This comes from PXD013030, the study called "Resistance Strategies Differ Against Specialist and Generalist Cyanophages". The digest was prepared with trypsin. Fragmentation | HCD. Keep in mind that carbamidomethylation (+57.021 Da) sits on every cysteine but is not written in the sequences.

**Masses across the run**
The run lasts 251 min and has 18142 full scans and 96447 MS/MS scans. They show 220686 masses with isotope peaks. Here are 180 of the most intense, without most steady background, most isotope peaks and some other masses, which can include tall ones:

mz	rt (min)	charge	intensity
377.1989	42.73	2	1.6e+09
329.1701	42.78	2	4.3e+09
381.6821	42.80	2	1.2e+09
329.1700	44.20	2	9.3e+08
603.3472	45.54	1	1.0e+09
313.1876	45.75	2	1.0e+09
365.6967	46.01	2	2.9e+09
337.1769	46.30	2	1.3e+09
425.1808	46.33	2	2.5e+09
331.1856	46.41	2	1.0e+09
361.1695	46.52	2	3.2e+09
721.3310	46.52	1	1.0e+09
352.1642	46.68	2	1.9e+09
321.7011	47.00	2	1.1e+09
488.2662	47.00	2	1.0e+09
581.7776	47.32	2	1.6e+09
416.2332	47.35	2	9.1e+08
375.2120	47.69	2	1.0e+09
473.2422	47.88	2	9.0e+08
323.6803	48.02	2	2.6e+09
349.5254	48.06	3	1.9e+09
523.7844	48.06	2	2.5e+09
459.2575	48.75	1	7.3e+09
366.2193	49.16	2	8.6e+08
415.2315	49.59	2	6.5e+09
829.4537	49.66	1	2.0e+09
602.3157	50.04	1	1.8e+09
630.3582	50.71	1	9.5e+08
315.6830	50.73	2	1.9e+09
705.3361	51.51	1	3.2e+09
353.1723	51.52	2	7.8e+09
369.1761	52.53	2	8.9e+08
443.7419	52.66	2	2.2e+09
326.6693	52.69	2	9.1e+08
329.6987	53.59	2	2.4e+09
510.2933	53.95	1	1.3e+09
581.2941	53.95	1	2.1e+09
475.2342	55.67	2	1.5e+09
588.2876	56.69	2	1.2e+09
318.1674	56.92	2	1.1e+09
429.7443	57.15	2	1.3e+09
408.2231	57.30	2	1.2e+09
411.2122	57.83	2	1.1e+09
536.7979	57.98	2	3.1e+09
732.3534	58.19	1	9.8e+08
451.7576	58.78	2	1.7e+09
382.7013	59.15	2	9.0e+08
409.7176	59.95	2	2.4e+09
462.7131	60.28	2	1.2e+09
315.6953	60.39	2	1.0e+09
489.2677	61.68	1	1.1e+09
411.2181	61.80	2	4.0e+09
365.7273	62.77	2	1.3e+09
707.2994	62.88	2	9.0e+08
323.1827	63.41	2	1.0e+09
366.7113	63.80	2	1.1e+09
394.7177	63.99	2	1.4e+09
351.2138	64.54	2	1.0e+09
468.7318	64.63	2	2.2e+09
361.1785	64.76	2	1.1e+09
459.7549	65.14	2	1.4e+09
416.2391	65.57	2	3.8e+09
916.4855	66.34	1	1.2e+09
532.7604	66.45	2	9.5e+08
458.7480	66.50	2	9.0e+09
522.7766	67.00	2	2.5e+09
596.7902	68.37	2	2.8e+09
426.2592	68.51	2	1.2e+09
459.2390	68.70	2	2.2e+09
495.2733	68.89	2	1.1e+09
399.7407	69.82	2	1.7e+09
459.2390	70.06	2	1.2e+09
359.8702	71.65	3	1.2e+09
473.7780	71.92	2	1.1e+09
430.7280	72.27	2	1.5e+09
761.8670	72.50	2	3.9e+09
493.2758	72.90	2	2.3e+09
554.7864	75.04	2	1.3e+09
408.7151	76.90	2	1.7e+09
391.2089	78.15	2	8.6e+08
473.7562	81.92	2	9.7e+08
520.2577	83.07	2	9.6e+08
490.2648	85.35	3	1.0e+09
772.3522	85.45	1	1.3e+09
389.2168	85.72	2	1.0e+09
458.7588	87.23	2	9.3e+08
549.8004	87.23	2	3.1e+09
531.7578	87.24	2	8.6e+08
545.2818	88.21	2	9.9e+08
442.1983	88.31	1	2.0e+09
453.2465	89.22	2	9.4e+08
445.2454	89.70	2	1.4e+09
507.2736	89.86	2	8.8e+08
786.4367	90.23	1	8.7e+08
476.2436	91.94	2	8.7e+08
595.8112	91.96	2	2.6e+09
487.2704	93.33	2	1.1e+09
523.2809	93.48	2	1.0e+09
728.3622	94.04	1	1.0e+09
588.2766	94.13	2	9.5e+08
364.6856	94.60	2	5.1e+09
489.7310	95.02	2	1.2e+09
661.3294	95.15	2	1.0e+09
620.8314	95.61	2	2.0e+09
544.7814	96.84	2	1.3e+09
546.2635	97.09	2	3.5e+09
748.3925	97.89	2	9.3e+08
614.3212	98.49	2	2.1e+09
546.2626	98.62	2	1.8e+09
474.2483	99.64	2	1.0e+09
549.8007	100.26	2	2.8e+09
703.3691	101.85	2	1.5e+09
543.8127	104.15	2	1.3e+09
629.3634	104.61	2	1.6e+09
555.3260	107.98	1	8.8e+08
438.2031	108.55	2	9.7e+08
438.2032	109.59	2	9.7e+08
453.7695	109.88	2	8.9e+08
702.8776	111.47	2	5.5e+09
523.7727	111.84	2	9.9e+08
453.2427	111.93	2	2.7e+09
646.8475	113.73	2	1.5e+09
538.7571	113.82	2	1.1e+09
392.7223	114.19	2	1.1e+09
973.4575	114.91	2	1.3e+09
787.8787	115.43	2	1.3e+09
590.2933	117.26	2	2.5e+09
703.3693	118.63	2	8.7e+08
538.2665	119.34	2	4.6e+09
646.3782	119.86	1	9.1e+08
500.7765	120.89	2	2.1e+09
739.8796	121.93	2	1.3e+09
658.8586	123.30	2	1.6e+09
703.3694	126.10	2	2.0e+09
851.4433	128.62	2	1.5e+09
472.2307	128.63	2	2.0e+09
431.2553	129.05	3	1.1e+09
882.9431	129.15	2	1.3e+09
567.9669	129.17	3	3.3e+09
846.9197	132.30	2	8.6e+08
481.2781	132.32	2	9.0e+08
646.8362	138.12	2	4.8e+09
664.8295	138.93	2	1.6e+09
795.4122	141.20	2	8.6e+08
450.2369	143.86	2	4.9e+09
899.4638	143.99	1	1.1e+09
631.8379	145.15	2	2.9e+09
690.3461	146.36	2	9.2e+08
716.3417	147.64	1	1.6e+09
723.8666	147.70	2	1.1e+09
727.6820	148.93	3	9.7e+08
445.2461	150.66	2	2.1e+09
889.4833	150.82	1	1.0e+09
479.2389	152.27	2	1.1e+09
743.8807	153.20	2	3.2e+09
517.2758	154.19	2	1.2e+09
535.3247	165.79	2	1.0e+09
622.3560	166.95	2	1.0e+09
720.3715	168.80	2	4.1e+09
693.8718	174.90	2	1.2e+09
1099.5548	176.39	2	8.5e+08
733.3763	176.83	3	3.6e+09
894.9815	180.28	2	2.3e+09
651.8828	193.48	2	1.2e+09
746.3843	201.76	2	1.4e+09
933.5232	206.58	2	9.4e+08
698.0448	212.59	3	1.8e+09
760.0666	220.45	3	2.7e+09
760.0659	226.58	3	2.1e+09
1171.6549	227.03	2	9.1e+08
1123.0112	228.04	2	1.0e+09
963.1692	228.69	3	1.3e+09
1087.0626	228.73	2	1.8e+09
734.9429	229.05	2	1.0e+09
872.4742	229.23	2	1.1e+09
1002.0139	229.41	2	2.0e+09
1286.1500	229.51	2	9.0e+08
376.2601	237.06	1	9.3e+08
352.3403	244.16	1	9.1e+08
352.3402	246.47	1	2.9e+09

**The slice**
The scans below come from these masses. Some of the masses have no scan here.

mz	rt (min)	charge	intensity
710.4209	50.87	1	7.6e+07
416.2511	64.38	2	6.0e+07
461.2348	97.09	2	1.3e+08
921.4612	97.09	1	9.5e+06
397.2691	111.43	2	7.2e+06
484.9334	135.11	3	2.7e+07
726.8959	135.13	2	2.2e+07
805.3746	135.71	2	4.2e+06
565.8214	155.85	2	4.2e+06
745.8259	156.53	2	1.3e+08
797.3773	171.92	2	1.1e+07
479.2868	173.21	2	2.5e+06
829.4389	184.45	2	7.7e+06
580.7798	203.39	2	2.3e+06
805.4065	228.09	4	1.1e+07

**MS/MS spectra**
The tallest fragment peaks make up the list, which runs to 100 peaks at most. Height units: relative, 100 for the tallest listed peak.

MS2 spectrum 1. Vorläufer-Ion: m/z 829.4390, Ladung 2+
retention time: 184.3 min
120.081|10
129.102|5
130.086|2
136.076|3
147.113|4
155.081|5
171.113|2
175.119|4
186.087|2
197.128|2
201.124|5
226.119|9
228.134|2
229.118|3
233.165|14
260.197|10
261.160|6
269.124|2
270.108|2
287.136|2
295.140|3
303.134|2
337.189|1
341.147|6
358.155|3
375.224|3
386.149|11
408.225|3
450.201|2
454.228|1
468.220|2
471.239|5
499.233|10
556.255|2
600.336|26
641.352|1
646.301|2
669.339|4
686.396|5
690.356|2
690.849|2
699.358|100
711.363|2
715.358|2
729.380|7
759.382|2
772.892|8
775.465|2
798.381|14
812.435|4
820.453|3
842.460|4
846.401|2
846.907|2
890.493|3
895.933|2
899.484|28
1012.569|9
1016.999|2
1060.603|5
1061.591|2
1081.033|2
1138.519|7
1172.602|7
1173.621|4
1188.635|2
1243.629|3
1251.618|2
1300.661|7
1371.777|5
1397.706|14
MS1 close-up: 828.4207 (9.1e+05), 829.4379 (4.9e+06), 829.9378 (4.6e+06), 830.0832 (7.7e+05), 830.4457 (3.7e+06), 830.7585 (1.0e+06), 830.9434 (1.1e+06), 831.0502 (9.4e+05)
First choice: IFPGACIGLEPQDLK - very high
Matched peaks: 147.11 [y1] | 260.20 [y2] | 375.22 [y3] | 600.34 [y5] | 729.38 [y6] | 842.46 [y7] | 899.48 [y8] | 1012.57 [y9] | 1172.60 [y10] | 1243.63 [y11] | 1300.66 [y12] | 1397.71 [y13] | 699.36 [y13 2+] | 772.89 [y14 2+] | 261.16 [b2] | 646.30 [b6] | 759.38 [b7] | 129.10 [y1-H2O] | 130.09 [y1-NH3] | 711.36 [y6-H2O] | 690.36 [y13-H2O 2+] | 690.85 [y13-NH3 2+] | 233.17 [a2] | 155.08 [internal PG] | 171.11 [internal IG] | 201.12 [internal DL-CO] | 226.12 [internal PQ] | 229.12 [internal DL] | 341.15 [internal PQD] | 386.15 [internal PGAC] | 454.23 [internal PQDL] | 499.23 [internal PGACI] | 556.26 [internal PGACIG] | 120.08 [imm. F]

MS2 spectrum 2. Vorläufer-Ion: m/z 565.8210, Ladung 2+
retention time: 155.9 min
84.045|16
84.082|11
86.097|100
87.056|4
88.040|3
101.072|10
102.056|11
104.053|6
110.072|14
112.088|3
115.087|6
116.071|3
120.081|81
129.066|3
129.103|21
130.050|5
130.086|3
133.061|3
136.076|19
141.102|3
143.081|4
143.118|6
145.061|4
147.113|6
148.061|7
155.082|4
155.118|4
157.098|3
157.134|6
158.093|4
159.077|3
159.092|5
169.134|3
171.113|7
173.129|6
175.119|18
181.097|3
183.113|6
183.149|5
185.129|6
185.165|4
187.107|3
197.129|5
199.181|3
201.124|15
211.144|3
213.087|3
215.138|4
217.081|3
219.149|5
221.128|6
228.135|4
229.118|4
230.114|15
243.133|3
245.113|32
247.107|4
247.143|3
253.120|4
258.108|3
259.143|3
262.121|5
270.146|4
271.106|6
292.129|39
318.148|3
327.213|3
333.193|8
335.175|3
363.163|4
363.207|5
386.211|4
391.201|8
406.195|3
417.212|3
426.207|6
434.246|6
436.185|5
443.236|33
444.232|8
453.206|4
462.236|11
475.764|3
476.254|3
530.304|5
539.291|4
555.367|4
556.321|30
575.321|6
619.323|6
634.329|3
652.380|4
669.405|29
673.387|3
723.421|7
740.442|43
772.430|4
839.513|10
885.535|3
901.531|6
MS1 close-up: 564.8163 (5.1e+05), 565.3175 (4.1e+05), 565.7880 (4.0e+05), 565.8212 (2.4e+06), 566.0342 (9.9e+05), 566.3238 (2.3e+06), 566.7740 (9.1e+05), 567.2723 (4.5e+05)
First choice: SGFVALIGRPN - very high
Matched peaks: 133.06 [y1] | 230.11 [y2] | 386.21 [y3] | 443.24 [y4] | 556.32 [y5] | 669.41 [y6] | 740.44 [y7] | 839.51 [y8] | 145.06 [b2] | 292.13 [b3] | 391.20 [b4] | 462.24 [b5] | 575.32 [b6] | 901.53 [b9] | 213.09 [y2-NH3] | 426.21 [y4-NH3] | 539.29 [y5-NH3] | 652.38 [y6-NH3] | 723.42 [y7-NH3] | 143.12 [internal VA-CO] | 157.13 [internal AL-CO] | 171.11 [internal VA] | 185.13 [internal AL] | 219.15 [internal FV-CO] | 247.14 [internal FV] | 327.21 [internal IGR] | 86.10 [imm. L/I] | 87.06 [imm. N] | 112.09 [imm. R-NH3] | 120.08 [imm. F]

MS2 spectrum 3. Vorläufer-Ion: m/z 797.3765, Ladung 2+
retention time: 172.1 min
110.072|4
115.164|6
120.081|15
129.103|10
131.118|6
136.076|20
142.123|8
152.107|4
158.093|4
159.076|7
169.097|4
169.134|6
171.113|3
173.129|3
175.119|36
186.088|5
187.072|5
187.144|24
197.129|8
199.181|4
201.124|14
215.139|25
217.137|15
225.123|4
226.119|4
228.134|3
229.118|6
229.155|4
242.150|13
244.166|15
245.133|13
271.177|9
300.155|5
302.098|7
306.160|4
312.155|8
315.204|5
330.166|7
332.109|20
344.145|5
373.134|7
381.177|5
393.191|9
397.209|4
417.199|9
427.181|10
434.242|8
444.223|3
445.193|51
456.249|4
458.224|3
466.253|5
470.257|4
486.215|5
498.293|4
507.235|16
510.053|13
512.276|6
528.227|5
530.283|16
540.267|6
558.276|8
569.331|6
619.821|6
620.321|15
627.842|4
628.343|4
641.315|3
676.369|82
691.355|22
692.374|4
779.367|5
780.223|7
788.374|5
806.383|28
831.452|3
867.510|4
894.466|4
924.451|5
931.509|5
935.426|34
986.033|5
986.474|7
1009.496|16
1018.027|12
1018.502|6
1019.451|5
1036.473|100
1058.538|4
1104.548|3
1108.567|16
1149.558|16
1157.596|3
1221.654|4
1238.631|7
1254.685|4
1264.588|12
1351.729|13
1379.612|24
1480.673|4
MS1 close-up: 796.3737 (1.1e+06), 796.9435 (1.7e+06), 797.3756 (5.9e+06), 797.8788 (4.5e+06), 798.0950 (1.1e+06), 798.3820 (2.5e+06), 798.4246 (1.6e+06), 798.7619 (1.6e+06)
First choice: LTDDITEDALNSMR - very high
Matched peaks: 175.12 [y1] | 306.16 [y2] | 393.19 [y3] | 507.24 [y4] | 620.32 [y5] | 691.36 [y6] | 806.38 [y7] | 935.43 [y8] | 1036.47 [y9] | 1149.56 [y10] | 1264.59 [y11] | 1379.61 [y12] | 1480.67 [y13] | 215.14 [b2] | 330.17 [b3] | 445.19 [b4] | 558.28 [b5] | 788.37 [b7] | 158.09 [y1-NH3] | 1019.45 [y9-NH3] | 197.13 [b2-H2O] | 312.16 [b3-H2O] | 427.18 [b4-H2O] | 540.27 [b5-H2O] | 641.32 [b6-H2O] | 187.14 [a2] | 417.20 [a4] | 530.28 [a5] | 159.08 [internal DA-CO] | 187.07 [internal DA] | 201.12 [internal DI-CO] | 228.13 [internal LN] | 229.12 [internal DI] | 300.16 [internal DAL] | 332.11 [internal TDD] | 344.15 [internal DDI]

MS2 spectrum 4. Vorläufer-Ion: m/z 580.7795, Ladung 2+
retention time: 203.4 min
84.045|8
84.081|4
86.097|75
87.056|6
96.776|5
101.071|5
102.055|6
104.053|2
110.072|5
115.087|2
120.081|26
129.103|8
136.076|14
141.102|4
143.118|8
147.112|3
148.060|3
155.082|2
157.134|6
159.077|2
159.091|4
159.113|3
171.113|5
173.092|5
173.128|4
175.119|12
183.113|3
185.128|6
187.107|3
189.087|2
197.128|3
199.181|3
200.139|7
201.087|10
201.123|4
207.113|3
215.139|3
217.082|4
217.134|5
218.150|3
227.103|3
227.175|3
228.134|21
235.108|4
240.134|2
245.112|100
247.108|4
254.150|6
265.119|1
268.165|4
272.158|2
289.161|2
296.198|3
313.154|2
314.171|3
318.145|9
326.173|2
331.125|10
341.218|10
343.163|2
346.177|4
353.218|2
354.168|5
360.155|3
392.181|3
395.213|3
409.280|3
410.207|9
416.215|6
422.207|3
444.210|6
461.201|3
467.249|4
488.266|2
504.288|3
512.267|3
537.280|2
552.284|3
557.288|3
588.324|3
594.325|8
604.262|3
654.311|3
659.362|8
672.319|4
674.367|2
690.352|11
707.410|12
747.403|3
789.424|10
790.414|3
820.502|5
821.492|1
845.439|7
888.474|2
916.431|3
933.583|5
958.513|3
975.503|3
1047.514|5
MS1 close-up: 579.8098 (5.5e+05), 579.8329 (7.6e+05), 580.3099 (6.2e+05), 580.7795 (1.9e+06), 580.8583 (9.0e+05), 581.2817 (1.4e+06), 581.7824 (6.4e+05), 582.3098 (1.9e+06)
First choice: TDNLLDPFPE - very high
Matched peaks: 148.06 [y1] | 245.11 [y2] | 392.18 [y3] | 604.26 [y5] | 217.08 [b2] | 331.13 [b3] | 444.21 [b4] | 557.29 [b5] | 672.32 [b6] | 916.43 [b8] | 227.10 [y2-H2O] | 654.31 [b6-H2O] | 189.09 [a2] | 416.22 [a4] | 326.17 [internal LDP] | 341.22 [internal NLL] | 343.16 [internal DNL] | 360.16 [internal DPF] | 84.05 [imm. E-H2O] | 86.10 [imm. L/I] | 87.06 [imm. N] | 102.06 [imm. E] | 120.08 [imm. F]

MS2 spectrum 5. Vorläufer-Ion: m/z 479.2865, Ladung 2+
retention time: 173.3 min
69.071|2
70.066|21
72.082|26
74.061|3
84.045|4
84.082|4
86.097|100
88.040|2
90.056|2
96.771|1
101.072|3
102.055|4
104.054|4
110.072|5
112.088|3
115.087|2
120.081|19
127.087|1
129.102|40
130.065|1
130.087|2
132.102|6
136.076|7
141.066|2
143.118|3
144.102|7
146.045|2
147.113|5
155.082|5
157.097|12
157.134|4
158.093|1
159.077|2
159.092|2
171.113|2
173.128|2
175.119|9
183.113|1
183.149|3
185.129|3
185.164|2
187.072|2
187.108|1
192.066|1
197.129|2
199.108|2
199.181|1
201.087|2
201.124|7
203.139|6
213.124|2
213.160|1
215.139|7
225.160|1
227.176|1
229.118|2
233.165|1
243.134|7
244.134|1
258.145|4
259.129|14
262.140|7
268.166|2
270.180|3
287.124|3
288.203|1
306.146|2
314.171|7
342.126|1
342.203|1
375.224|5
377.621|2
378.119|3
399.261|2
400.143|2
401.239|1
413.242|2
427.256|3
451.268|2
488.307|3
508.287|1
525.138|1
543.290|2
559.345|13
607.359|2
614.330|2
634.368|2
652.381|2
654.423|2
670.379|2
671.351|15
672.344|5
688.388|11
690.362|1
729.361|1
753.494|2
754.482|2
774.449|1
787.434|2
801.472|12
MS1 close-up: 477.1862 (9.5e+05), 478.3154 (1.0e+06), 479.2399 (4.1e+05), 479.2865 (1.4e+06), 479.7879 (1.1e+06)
First choice: GVLEALIDK - very high
Matched peaks: 147.11 [y1] | 262.14 [y2] | 375.22 [y3] | 488.31 [y4] | 559.35 [y5] | 688.39 [y6] | 801.47 [y7] | 401.24 [y7 2+] | 157.10 [b2] | 270.18 [b3] | 130.09 [y1-NH3] | 670.38 [y6-H2O] | 129.10 [a2] | 157.13 [internal AL-CO] | 185.13 [internal AL] | 185.16 [internal VL-CO] | 199.18 [internal LI-CO] | 201.09 [internal EA] | 201.12 [internal ID-CO] | 213.16 [internal VL] | 215.14 [internal LE-CO] | 227.18 [internal LI] | 229.12 [internal ID] | 243.13 [internal LE] | 314.17 [internal LEA] | 342.20 [internal VLE] | 413.24 [internal VLEA] | 427.26 [internal LEAL] | 72.08 [imm. V] | 84.05 [imm. E-H2O] | 84.08 [imm. K-NH3] | 86.10 [imm. L/I] | 88.04 [imm. D] | 102.06 [imm. E]

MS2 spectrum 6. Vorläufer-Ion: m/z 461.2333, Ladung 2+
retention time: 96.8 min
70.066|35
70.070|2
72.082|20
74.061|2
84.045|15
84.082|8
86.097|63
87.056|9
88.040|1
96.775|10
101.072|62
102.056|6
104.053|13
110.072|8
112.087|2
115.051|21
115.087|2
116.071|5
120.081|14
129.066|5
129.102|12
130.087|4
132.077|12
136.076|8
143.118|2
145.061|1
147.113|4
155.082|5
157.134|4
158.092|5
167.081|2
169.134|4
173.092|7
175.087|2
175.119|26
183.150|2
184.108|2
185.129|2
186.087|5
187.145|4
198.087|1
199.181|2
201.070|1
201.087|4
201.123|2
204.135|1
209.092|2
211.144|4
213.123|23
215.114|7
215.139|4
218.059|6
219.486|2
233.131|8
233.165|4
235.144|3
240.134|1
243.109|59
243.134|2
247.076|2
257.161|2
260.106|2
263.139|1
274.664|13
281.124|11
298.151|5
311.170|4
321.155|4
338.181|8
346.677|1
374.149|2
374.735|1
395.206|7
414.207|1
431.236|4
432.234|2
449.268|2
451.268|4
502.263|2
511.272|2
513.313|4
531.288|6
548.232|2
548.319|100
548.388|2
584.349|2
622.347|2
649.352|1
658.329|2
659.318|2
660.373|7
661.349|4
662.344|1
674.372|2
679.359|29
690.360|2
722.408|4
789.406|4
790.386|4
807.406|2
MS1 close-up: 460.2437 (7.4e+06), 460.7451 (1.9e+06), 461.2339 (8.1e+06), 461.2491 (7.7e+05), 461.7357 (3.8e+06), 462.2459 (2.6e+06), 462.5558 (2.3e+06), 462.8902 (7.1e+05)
First choice: GGQMPLYR - very high
Matched peaks: 175.12 [y1] | 338.18 [y2] | 451.27 [y3] | 548.32 [y4] | 274.66 [y4 2+] | 679.36 [y5] | 115.05 [b2] | 243.11 [b3] | 374.15 [b4] | 158.09 [y1-NH3] | 321.16 [y2-NH3] | 531.29 [y4-NH3] | 790.39 [y6-NH3] | 87.06 [a2] | 215.11 [a3] | 183.15 [internal PL-CO] | 186.09 [internal GQ] | 211.14 [internal PL] | 260.11 [internal QM] | 70.07 [imm. P] | 84.05 [imm. Q-NH3] | 86.10 [imm. L/I] | 101.07 [imm. Q] | 104.05 [imm. M] | 112.09 [imm. R-NH3] | 136.08 [imm. Y]

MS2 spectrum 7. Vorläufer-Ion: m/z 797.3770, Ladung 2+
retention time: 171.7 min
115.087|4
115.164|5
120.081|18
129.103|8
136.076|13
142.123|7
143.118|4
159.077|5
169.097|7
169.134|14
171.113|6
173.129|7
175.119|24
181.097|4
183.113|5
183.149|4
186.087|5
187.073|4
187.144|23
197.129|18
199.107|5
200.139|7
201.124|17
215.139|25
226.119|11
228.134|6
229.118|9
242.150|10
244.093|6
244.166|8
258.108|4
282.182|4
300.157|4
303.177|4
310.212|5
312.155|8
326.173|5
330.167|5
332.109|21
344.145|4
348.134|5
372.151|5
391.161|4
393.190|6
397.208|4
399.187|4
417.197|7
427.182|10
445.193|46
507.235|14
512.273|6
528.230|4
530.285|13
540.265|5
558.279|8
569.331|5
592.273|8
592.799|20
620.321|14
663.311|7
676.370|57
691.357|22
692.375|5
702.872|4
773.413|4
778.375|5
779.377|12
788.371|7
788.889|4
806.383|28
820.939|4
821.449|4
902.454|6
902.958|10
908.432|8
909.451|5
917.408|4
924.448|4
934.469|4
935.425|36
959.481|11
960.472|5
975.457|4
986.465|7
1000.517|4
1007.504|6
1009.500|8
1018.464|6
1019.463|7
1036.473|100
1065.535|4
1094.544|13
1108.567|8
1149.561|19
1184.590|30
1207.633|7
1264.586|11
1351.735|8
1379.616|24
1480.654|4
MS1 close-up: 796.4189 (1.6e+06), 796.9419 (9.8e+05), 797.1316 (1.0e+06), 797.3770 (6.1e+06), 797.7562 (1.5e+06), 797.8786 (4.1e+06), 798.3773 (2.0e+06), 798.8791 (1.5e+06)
The same precursor as scan 3 and at about the same time. The peaks in common include scan 3's y6, y7, y8, y9, y10, y11, y12 and y13.
First choice: LTDDITEDALNSMR - very high
Matched peaks: 175.12 [y1] | 393.19 [y3] | 507.24 [y4] | 620.32 [y5] | 691.36 [y6] | 806.38 [y7] | 935.43 [y8] | 1036.47 [y9] | 1149.56 [y10] | 1264.59 [y11] | 1379.62 [y12] | 1480.65 [y13] | 215.14 [b2] | 330.17 [b3] | 445.19 [b4] | 558.28 [b5] | 788.37 [b7] | 917.41 [y8-H2O] | 1018.46 [y9-H2O] | 197.13 [b2-H2O] | 312.16 [b3-H2O] | 427.18 [b4-H2O] | 540.27 [b5-H2O] | 187.14 [a2] | 417.20 [a4] | 530.29 [a5] | 159.08 [internal DA-CO] | 187.07 [internal DA] | 200.14 [internal LN-CO] | 201.12 [internal DI-CO] | 228.13 [internal LN] | 229.12 [internal DI] | 300.16 [internal DAL] | 332.11 [internal TDD] | 344.15 [internal DDI] | 1019.46 [y9-H2O isotope]

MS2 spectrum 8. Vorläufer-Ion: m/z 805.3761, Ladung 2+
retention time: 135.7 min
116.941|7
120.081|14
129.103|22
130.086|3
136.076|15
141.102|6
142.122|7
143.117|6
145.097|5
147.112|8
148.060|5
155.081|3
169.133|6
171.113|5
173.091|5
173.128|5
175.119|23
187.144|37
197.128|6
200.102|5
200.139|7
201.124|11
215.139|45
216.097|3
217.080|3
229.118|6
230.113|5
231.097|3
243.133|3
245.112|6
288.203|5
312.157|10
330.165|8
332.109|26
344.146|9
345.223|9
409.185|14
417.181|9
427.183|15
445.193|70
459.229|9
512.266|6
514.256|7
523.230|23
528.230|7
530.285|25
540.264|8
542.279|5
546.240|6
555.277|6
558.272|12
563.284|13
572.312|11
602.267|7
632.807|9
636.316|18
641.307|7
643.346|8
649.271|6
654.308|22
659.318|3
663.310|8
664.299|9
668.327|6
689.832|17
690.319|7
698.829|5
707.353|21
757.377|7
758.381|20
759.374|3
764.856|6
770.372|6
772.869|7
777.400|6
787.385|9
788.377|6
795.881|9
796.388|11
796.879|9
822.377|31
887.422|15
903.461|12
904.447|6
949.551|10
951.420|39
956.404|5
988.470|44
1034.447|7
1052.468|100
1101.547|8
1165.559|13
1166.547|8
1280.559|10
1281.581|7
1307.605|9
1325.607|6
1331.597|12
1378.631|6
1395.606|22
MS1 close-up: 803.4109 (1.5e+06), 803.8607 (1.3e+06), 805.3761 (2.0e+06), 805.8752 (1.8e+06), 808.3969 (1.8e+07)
Relative to scan 7, the neutral mass is about 16.00 Da heavier. The peaks in common include that scan's b2, b3, b4, b5, b7 and y1. Moved by the same mass: scan 7's y3 to 409.19, y4 to 523.23, y5 to 636.32, y6 to 707.35, y7 to 822.38.
First choice: LTDDITEDALNSM(ox)R - very high
Matched peaks: 175.12 [y1] | 409.19 [y3] | 523.23 [y4] | 636.32 [y5] | 707.35 [y6] | 822.38 [y7] | 951.42 [y8] | 1052.47 [y9] | 1165.56 [y10] | 1280.56 [y11] | 1395.61 [y12] | 215.14 [b2] | 330.17 [b3] | 445.19 [b4] | 558.27 [b5] | 659.32 [b6] | 788.38 [b7] | 459.23 [y4-CH4SO] | 572.31 [y5-CH4SO] | 690.32 [y6-NH3] | 758.38 [y7-CH4SO] | 887.42 [y8-CH4SO] | 988.47 [y9-CH4SO] | 1034.45 [y9-H2O] | 1101.55 [y10-CH4SO] | 197.13 [b2-H2O] | 312.16 [b3-H2O] | 427.18 [b4-H2O] | 540.26 [b5-H2O] | 641.31 [b6-H2O] | 770.37 [b7-H2O] | 956.40 [b9-H2O] | 187.14 [a2] | 530.29 [a5] | 201.12 [internal DI-CO] | 217.08 [internal TD] | 229.12 [internal DI] | 231.10 [internal TE] | 332.11 [internal TDD] | 344.15 [internal DDI]

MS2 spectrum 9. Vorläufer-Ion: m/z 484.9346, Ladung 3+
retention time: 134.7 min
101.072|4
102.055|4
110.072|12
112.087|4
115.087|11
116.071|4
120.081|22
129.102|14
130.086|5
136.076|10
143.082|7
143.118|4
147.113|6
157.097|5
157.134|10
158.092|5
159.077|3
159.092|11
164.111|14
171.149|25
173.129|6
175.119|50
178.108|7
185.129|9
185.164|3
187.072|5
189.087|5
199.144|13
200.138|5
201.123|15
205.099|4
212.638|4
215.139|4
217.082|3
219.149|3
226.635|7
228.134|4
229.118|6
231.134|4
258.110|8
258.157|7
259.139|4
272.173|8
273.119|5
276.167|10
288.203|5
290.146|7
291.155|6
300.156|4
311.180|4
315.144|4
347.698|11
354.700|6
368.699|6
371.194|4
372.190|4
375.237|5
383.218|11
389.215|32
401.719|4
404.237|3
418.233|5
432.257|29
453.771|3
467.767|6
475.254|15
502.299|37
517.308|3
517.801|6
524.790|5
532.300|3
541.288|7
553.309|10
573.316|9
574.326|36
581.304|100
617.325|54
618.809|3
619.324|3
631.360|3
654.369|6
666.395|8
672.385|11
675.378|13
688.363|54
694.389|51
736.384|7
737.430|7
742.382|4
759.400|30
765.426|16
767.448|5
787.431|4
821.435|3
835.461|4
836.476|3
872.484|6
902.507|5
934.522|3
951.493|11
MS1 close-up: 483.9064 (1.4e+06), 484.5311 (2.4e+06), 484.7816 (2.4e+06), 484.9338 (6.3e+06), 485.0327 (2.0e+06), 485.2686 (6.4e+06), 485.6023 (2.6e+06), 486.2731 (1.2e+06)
First choice: RTPPELAADIVDR - very high
Matched peaks: 175.12 [y1] | 290.15 [y2] | 389.22 [y3] | 502.30 [y4] | 617.33 [y5] | 688.36 [y6] | 759.40 [y7] | 872.48 [y8] | 258.16 [b2] | 178.11 [b3 2+] | 226.64 [b4 2+] | 581.30 [b5] | 291.16 [b5 2+] | 694.39 [b6] | 347.70 [b6 2+] | 765.43 [b7] | 383.22 [b7 2+] | 951.49 [b9] | 158.09 [y1-NH3] | 273.12 [y2-NH3] | 372.19 [y3-NH3] | 371.19 [y7-H2O 2+] | 573.32 [b11-H2O 2+] | 553.31 [a5] | 666.40 [a6] | 737.43 [a7] | 115.09 [internal AA-CO] | 143.08 [internal AA] | 157.13 [internal LA-CO] | 159.08 [internal AD-CO] | 185.13 [internal LA] | 187.07 [internal AD] | 201.12 [internal DI-CO] | 229.12 [internal DI] | 258.11 [internal AAD] | 300.16 [internal ADI] | 102.06 [imm. E] | 112.09 [imm. R-NH3]

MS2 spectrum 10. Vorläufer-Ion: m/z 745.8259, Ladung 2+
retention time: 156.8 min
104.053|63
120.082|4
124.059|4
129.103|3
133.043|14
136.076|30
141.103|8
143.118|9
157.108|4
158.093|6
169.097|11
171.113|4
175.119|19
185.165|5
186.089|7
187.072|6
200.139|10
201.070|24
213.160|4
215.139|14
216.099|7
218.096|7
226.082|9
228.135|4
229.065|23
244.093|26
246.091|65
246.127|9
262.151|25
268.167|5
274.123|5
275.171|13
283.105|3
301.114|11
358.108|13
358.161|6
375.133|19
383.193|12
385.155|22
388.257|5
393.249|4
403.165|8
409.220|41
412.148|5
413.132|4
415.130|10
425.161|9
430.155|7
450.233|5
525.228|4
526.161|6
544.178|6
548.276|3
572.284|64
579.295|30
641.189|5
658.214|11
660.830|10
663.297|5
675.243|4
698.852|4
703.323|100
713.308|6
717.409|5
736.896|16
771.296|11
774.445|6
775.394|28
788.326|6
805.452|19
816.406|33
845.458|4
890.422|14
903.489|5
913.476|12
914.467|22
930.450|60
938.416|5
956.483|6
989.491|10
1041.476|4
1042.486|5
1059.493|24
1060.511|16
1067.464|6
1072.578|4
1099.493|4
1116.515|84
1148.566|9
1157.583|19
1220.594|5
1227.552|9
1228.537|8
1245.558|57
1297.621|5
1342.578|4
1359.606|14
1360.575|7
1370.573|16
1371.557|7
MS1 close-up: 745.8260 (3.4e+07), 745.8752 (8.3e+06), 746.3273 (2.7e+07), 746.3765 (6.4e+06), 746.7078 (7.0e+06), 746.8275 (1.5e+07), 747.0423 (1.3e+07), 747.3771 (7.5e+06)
First choice: MNEGENIM(ox)YFAR - moderate or MNEGENLM(ox)YFAR - very low
Mass alone cannot separate the I and L versions.
Matched peaks for the leading candidate: 175.12 [y1] | 703.32 [y5] | 816.41 [y6] | 930.45 [y7] | 1059.49 [y8] | 1116.52 [y9] | 1245.56 [y10] | 1359.61 [y11] | 246.09 [b2] | 375.13 [b3] | 675.24 [b6] | 788.33 [b7] | 157.11 [y1-H2O] | 158.09 [y1-NH3] | 1041.48 [y8-H2O] | 1099.49 [y9-NH3] | 1227.55 [y10-H2O] | 1228.54 [y10-NH3] | 1342.58 [y11-NH3] | 229.07 [b2-NH3] | 358.11 [b3-NH3] | 415.13 [b4-NH3] | 658.21 [b6-NH3] | 771.30 [b7-NH3] | 218.10 [a2] | 187.07 [internal EG] | 200.14 [internal NI-CO] | 216.10 [internal NE-CO] | 226.08 [internal NE-H2O] | 228.14 [internal NI] | 244.09 [internal NE] | 283.11 [internal NEG-H2O] | 301.11 [internal NEG] | 430.16 [internal NEGE] | 104.05 [imm. M] | 120.08 [imm. F] | 136.08 [imm. Y] | 1042.49 [y8-H2O isotope]

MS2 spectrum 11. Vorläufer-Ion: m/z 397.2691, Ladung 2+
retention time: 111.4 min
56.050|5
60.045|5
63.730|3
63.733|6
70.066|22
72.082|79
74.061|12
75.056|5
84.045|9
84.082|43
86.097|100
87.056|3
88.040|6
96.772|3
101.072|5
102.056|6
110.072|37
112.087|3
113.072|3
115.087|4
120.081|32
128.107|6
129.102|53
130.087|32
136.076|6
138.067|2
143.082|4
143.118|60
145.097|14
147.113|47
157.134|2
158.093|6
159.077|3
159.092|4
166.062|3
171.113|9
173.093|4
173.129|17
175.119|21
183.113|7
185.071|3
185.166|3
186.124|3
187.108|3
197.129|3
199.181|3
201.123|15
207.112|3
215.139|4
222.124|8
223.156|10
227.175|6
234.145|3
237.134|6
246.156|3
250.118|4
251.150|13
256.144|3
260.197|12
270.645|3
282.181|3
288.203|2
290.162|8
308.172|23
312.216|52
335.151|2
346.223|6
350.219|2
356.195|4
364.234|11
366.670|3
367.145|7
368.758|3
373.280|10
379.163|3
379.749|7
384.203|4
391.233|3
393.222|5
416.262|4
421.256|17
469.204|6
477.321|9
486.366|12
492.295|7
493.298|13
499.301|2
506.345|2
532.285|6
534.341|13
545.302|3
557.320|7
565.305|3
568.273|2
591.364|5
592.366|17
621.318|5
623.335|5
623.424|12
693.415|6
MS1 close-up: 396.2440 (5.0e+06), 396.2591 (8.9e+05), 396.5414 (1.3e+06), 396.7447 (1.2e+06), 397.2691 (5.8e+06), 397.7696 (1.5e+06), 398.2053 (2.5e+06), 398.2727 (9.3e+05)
First choice: LGHLLLK - high
Matched peaks: 147.11 [y1] | 260.20 [y2] | 373.28 [y3] | 486.37 [y4] | 623.42 [y5] | 312.22 [y5 2+] | 171.11 [b2] | 308.17 [b3] | 421.26 [b4] | 534.34 [b5] | 129.10 [y1-H2O] | 130.09 [y1-NH3] | 290.16 [b3-H2O] | 143.12 [a2] | 506.35 [a5] | 364.23 [internal HLL] | 477.32 [internal HLLL] | 84.08 [imm. K-NH3] | 86.10 [imm. L/I] | 110.07 [imm. H]

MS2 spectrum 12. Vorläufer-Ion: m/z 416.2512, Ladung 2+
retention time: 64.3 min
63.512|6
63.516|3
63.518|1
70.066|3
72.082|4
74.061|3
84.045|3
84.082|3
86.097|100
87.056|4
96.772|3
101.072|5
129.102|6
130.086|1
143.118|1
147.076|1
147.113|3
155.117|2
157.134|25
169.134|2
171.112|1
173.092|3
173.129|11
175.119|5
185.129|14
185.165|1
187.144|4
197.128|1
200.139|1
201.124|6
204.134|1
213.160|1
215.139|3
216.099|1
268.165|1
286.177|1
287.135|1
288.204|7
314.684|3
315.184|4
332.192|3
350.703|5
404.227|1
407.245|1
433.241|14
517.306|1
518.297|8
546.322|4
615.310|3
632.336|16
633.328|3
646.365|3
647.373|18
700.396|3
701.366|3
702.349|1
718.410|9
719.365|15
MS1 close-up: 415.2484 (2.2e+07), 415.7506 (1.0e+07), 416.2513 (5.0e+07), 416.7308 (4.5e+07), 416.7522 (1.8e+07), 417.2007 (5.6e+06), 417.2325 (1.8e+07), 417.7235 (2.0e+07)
First choice: LATITGQK - low or IATITGQK - low
Mass alone cannot separate the I and L versions.
Matched peaks for the leading candidate: 147.11 [y1] | 332.19 [y3] | 433.24 [y4] | 546.32 [y5] | 647.37 [y6] | 718.41 [y7] | 185.13 [b2] | 286.18 [b3] | 129.10 [y1-H2O] | 130.09 [y1-NH3] | 315.18 [y6-H2O 2+] | 700.40 [y7-H2O] | 350.70 [y7-H2O 2+] | 268.17 [b3-H2O] | 157.13 [a2] | 407.25 [p-H2O 2+] | 173.09 [internal AT] | 187.14 [internal TI-CO] | 197.13 [internal TI-H2O] | 215.14 [internal TI] | 287.14 [internal TGQ] | 74.06 [imm. T] | 84.05 [imm. Q-NH3] | 84.08 [imm. K-NH3] | 86.10 [imm. L/I] | 101.07 [imm. Q]

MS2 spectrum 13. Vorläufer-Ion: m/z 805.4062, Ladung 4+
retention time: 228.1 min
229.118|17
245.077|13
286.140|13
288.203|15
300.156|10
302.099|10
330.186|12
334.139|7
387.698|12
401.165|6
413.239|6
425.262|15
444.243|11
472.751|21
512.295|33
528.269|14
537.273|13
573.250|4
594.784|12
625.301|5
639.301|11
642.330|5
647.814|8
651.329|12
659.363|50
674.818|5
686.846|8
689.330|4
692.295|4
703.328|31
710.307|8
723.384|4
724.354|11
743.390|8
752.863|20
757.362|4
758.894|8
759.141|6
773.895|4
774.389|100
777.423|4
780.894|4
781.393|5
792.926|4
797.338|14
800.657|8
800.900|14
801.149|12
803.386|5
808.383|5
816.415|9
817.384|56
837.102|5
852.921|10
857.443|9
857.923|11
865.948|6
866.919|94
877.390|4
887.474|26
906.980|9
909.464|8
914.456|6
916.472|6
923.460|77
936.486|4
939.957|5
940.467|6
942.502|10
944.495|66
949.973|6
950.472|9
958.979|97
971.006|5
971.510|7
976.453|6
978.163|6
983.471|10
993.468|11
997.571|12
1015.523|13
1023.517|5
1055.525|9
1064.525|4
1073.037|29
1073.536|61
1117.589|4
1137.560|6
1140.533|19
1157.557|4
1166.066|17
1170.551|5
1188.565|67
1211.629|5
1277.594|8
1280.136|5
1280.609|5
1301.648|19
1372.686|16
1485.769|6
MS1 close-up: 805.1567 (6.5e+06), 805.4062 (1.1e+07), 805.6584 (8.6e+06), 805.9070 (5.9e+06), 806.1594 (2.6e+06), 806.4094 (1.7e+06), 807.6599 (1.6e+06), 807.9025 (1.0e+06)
First choice: DAVDATHSPVFHQVEVLAIDEGLDFSHLR at M+1 - low or DAVDATHSPVFHQVEVLALDEGLDFSHLR at M+1 - low
Mass alone cannot separate the I and L versions.
Matched peaks for the leading candidate: 288.20 [y2] | 425.26 [y3] | 512.30 [y4] | 659.36 [y5] | 330.19 [y5 2+] | 774.39 [y6] | 387.70 [y6 2+] | 887.47 [y7] | 444.24 [y7 2+] | 944.50 [y8] | 472.75 [y8 2+] | 1073.54 [y9] | 537.27 [y9 2+] | 1188.57 [y10] | 594.78 [y10 2+] | 1301.65 [y11] | 651.33 [y11 2+] | 1372.69 [y12] | 686.85 [y12 2+] | 1485.77 [y13] | 743.39 [y13 2+] | 792.93 [y14 2+] | 857.44 [y15 2+] | 906.98 [y16 2+] | 971.01 [y17 2+] | 978.16 [y26 3+] | 286.14 [b3] | 401.17 [b4] | 573.25 [b6] | 710.31 [b7] | 797.34 [b8] | 993.47 [b10] | 1140.53 [b11] | 1277.59 [b12] | 639.30 [b12 2+] | 703.33 [b13 2+] | 752.86 [b14 2+] | 817.38 [b15 2+] | 866.92 [b16 2+] | 923.46 [b17 2+] | 958.98 [b18 2+] | 1015.52 [b19 2+] | 1073.04 [b20 2+] | 1137.56 [b21 2+] | 1166.07 [b22 2+] | 642.33 [y5-NH3] | 757.36 [y6-NH3] | 1055.53 [y9-H2O] | 528.27 [y9-H2O 2+] | 1170.55 [y10-H2O] | 692.30 [b7-H2O] | 808.38 [b15-H2O 2+] | 914.46 [b17-H2O 2+] | 949.97 [b18-H2O 2+] | 950.47 [b18-NH3 2+] | 1064.53 [b20-NH3 2+] | 1157.56 [b22-NH3 2+] | 800.66 [p-H2O 4+] | 800.90 [p-NH3 4+] | 229.12 [internal VE] | 245.08 [internal DE] | 300.16 [internal AID] | 302.10 [internal DEG] | 413.24 [internal EVLA] | 801.15 [p-NH3 4+ isotope] | 971.51 [y17 2+ isotope]

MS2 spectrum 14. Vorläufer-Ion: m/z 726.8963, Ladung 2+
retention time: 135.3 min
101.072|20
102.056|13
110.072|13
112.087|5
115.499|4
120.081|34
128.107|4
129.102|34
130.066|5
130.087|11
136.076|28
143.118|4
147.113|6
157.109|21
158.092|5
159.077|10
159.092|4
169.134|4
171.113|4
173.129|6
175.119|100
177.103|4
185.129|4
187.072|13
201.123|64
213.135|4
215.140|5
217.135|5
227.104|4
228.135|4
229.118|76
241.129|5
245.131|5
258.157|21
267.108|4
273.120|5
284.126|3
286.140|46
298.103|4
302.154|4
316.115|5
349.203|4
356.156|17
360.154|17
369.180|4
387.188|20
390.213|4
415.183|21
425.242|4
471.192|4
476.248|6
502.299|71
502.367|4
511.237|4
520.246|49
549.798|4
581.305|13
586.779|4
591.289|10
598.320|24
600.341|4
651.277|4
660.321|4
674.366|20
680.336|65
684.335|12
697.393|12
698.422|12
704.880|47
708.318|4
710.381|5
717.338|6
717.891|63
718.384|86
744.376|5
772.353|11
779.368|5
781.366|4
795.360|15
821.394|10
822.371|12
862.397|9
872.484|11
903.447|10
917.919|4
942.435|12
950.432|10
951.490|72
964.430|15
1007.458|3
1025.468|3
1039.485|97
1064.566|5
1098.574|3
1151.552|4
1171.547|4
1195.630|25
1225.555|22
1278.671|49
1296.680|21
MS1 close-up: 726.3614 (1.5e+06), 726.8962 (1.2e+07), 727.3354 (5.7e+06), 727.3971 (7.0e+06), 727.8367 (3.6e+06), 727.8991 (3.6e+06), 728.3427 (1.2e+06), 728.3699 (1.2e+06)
The same neutral mass as scan 9, in a different charge state. Recurring here: scan 9's b2, b5, b9, y1, y4 and y8.
First choice: RTPPELAADIVDR - very high
Matched peaks: 175.12 [y1] | 502.30 [y4] | 872.48 [y8] | 1098.57 [y10] | 549.80 [y10 2+] | 1195.63 [y11] | 598.32 [y11 2+] | 1296.68 [y12] | 258.16 [b2] | 581.31 [b5] | 951.49 [b9] | 476.25 [b9 2+] | 1064.57 [b10] | 1278.67 [b12] | 157.11 [y1-H2O] | 158.09 [y1-NH3] | 273.12 [y2-NH3] | 241.13 [b2-NH3] | 717.89 [p-H2O 2+] | 718.38 [p-NH3 2+] | 102.06 [imm. E] | 112.09 [imm. R-NH3]

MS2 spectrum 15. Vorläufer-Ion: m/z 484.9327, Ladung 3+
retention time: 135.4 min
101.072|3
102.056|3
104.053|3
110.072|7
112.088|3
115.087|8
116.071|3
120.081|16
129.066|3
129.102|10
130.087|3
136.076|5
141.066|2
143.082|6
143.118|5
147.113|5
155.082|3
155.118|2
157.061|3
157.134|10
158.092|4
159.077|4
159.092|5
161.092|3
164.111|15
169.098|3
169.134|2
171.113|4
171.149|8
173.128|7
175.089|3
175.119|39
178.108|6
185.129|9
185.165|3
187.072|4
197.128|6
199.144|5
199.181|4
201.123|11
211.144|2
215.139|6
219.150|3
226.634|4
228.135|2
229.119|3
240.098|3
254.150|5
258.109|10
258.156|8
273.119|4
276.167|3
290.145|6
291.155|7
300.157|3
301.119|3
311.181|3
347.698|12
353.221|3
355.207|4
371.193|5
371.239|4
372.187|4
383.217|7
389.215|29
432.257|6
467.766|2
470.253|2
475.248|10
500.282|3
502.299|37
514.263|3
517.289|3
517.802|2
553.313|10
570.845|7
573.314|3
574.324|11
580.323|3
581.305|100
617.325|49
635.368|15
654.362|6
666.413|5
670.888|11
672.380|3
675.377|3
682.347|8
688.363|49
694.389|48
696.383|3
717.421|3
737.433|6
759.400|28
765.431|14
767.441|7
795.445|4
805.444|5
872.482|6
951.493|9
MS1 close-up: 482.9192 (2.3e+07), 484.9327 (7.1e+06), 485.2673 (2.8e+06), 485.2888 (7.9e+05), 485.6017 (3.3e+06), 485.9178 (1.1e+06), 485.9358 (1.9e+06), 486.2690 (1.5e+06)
The same neutral mass as scan 14, at another charge and at about the same time. The peaks in common include scan 14's b2, b5, b9, y1, y4 and y8.
First choice: RTPPELAADIVDR - very high
Matched peaks: 175.12 [y1] | 290.15 [y2] | 389.22 [y3] | 502.30 [y4] | 617.33 [y5] | 688.36 [y6] | 759.40 [y7] | 872.48 [y8] | 258.16 [b2] | 355.21 [b3] | 178.11 [b3 2+] | 226.63 [b4 2+] | 581.31 [b5] | 291.16 [b5 2+] | 694.39 [b6] | 347.70 [b6 2+] | 765.43 [b7] | 383.22 [b7 2+] | 951.49 [b9] | 158.09 [y1-NH3] | 273.12 [y2-NH3] | 372.19 [y3-NH3] | 573.31 [b11-H2O 2+] | 553.31 [a5] | 737.43 [a7] | 115.09 [internal AA-CO] | 143.08 [internal AA] | 157.13 [internal LA-CO] | 159.08 [internal AD-CO] | 185.13 [internal LA] | 187.07 [internal AD] | 201.12 [internal DI-CO] | 229.12 [internal DI] | 258.11 [internal AAD] | 300.16 [internal ADI] | 371.19 [internal LAAD] | 102.06 [imm. E] | 112.09 [imm. R-NH3]

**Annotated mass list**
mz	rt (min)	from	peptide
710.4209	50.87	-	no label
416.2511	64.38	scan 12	LATITGQK (I or L uncertain)
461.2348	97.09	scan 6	GGQMPLYR
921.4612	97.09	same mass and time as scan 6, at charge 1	GGQMPLYR
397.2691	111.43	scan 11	LGHLLLK
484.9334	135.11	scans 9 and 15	RTPPELAADIVDR
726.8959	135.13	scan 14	RTPPELAADIVDR
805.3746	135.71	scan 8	LTDDITEDALNSM(ox)R
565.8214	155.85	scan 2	SGFVALIGRPN
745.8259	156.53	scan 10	MNEGENIM(ox)YFAR (I or L uncertain)
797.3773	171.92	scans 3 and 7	LTDDITEDALNSMR
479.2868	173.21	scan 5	GVLEALIDK
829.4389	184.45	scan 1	IFPGACIGLEPQDLK
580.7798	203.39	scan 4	TDNLLDPFPE
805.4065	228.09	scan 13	DAVDATHSPVFHQVEVLAIDEGLDFSHLR at M+1 (I or L uncertain)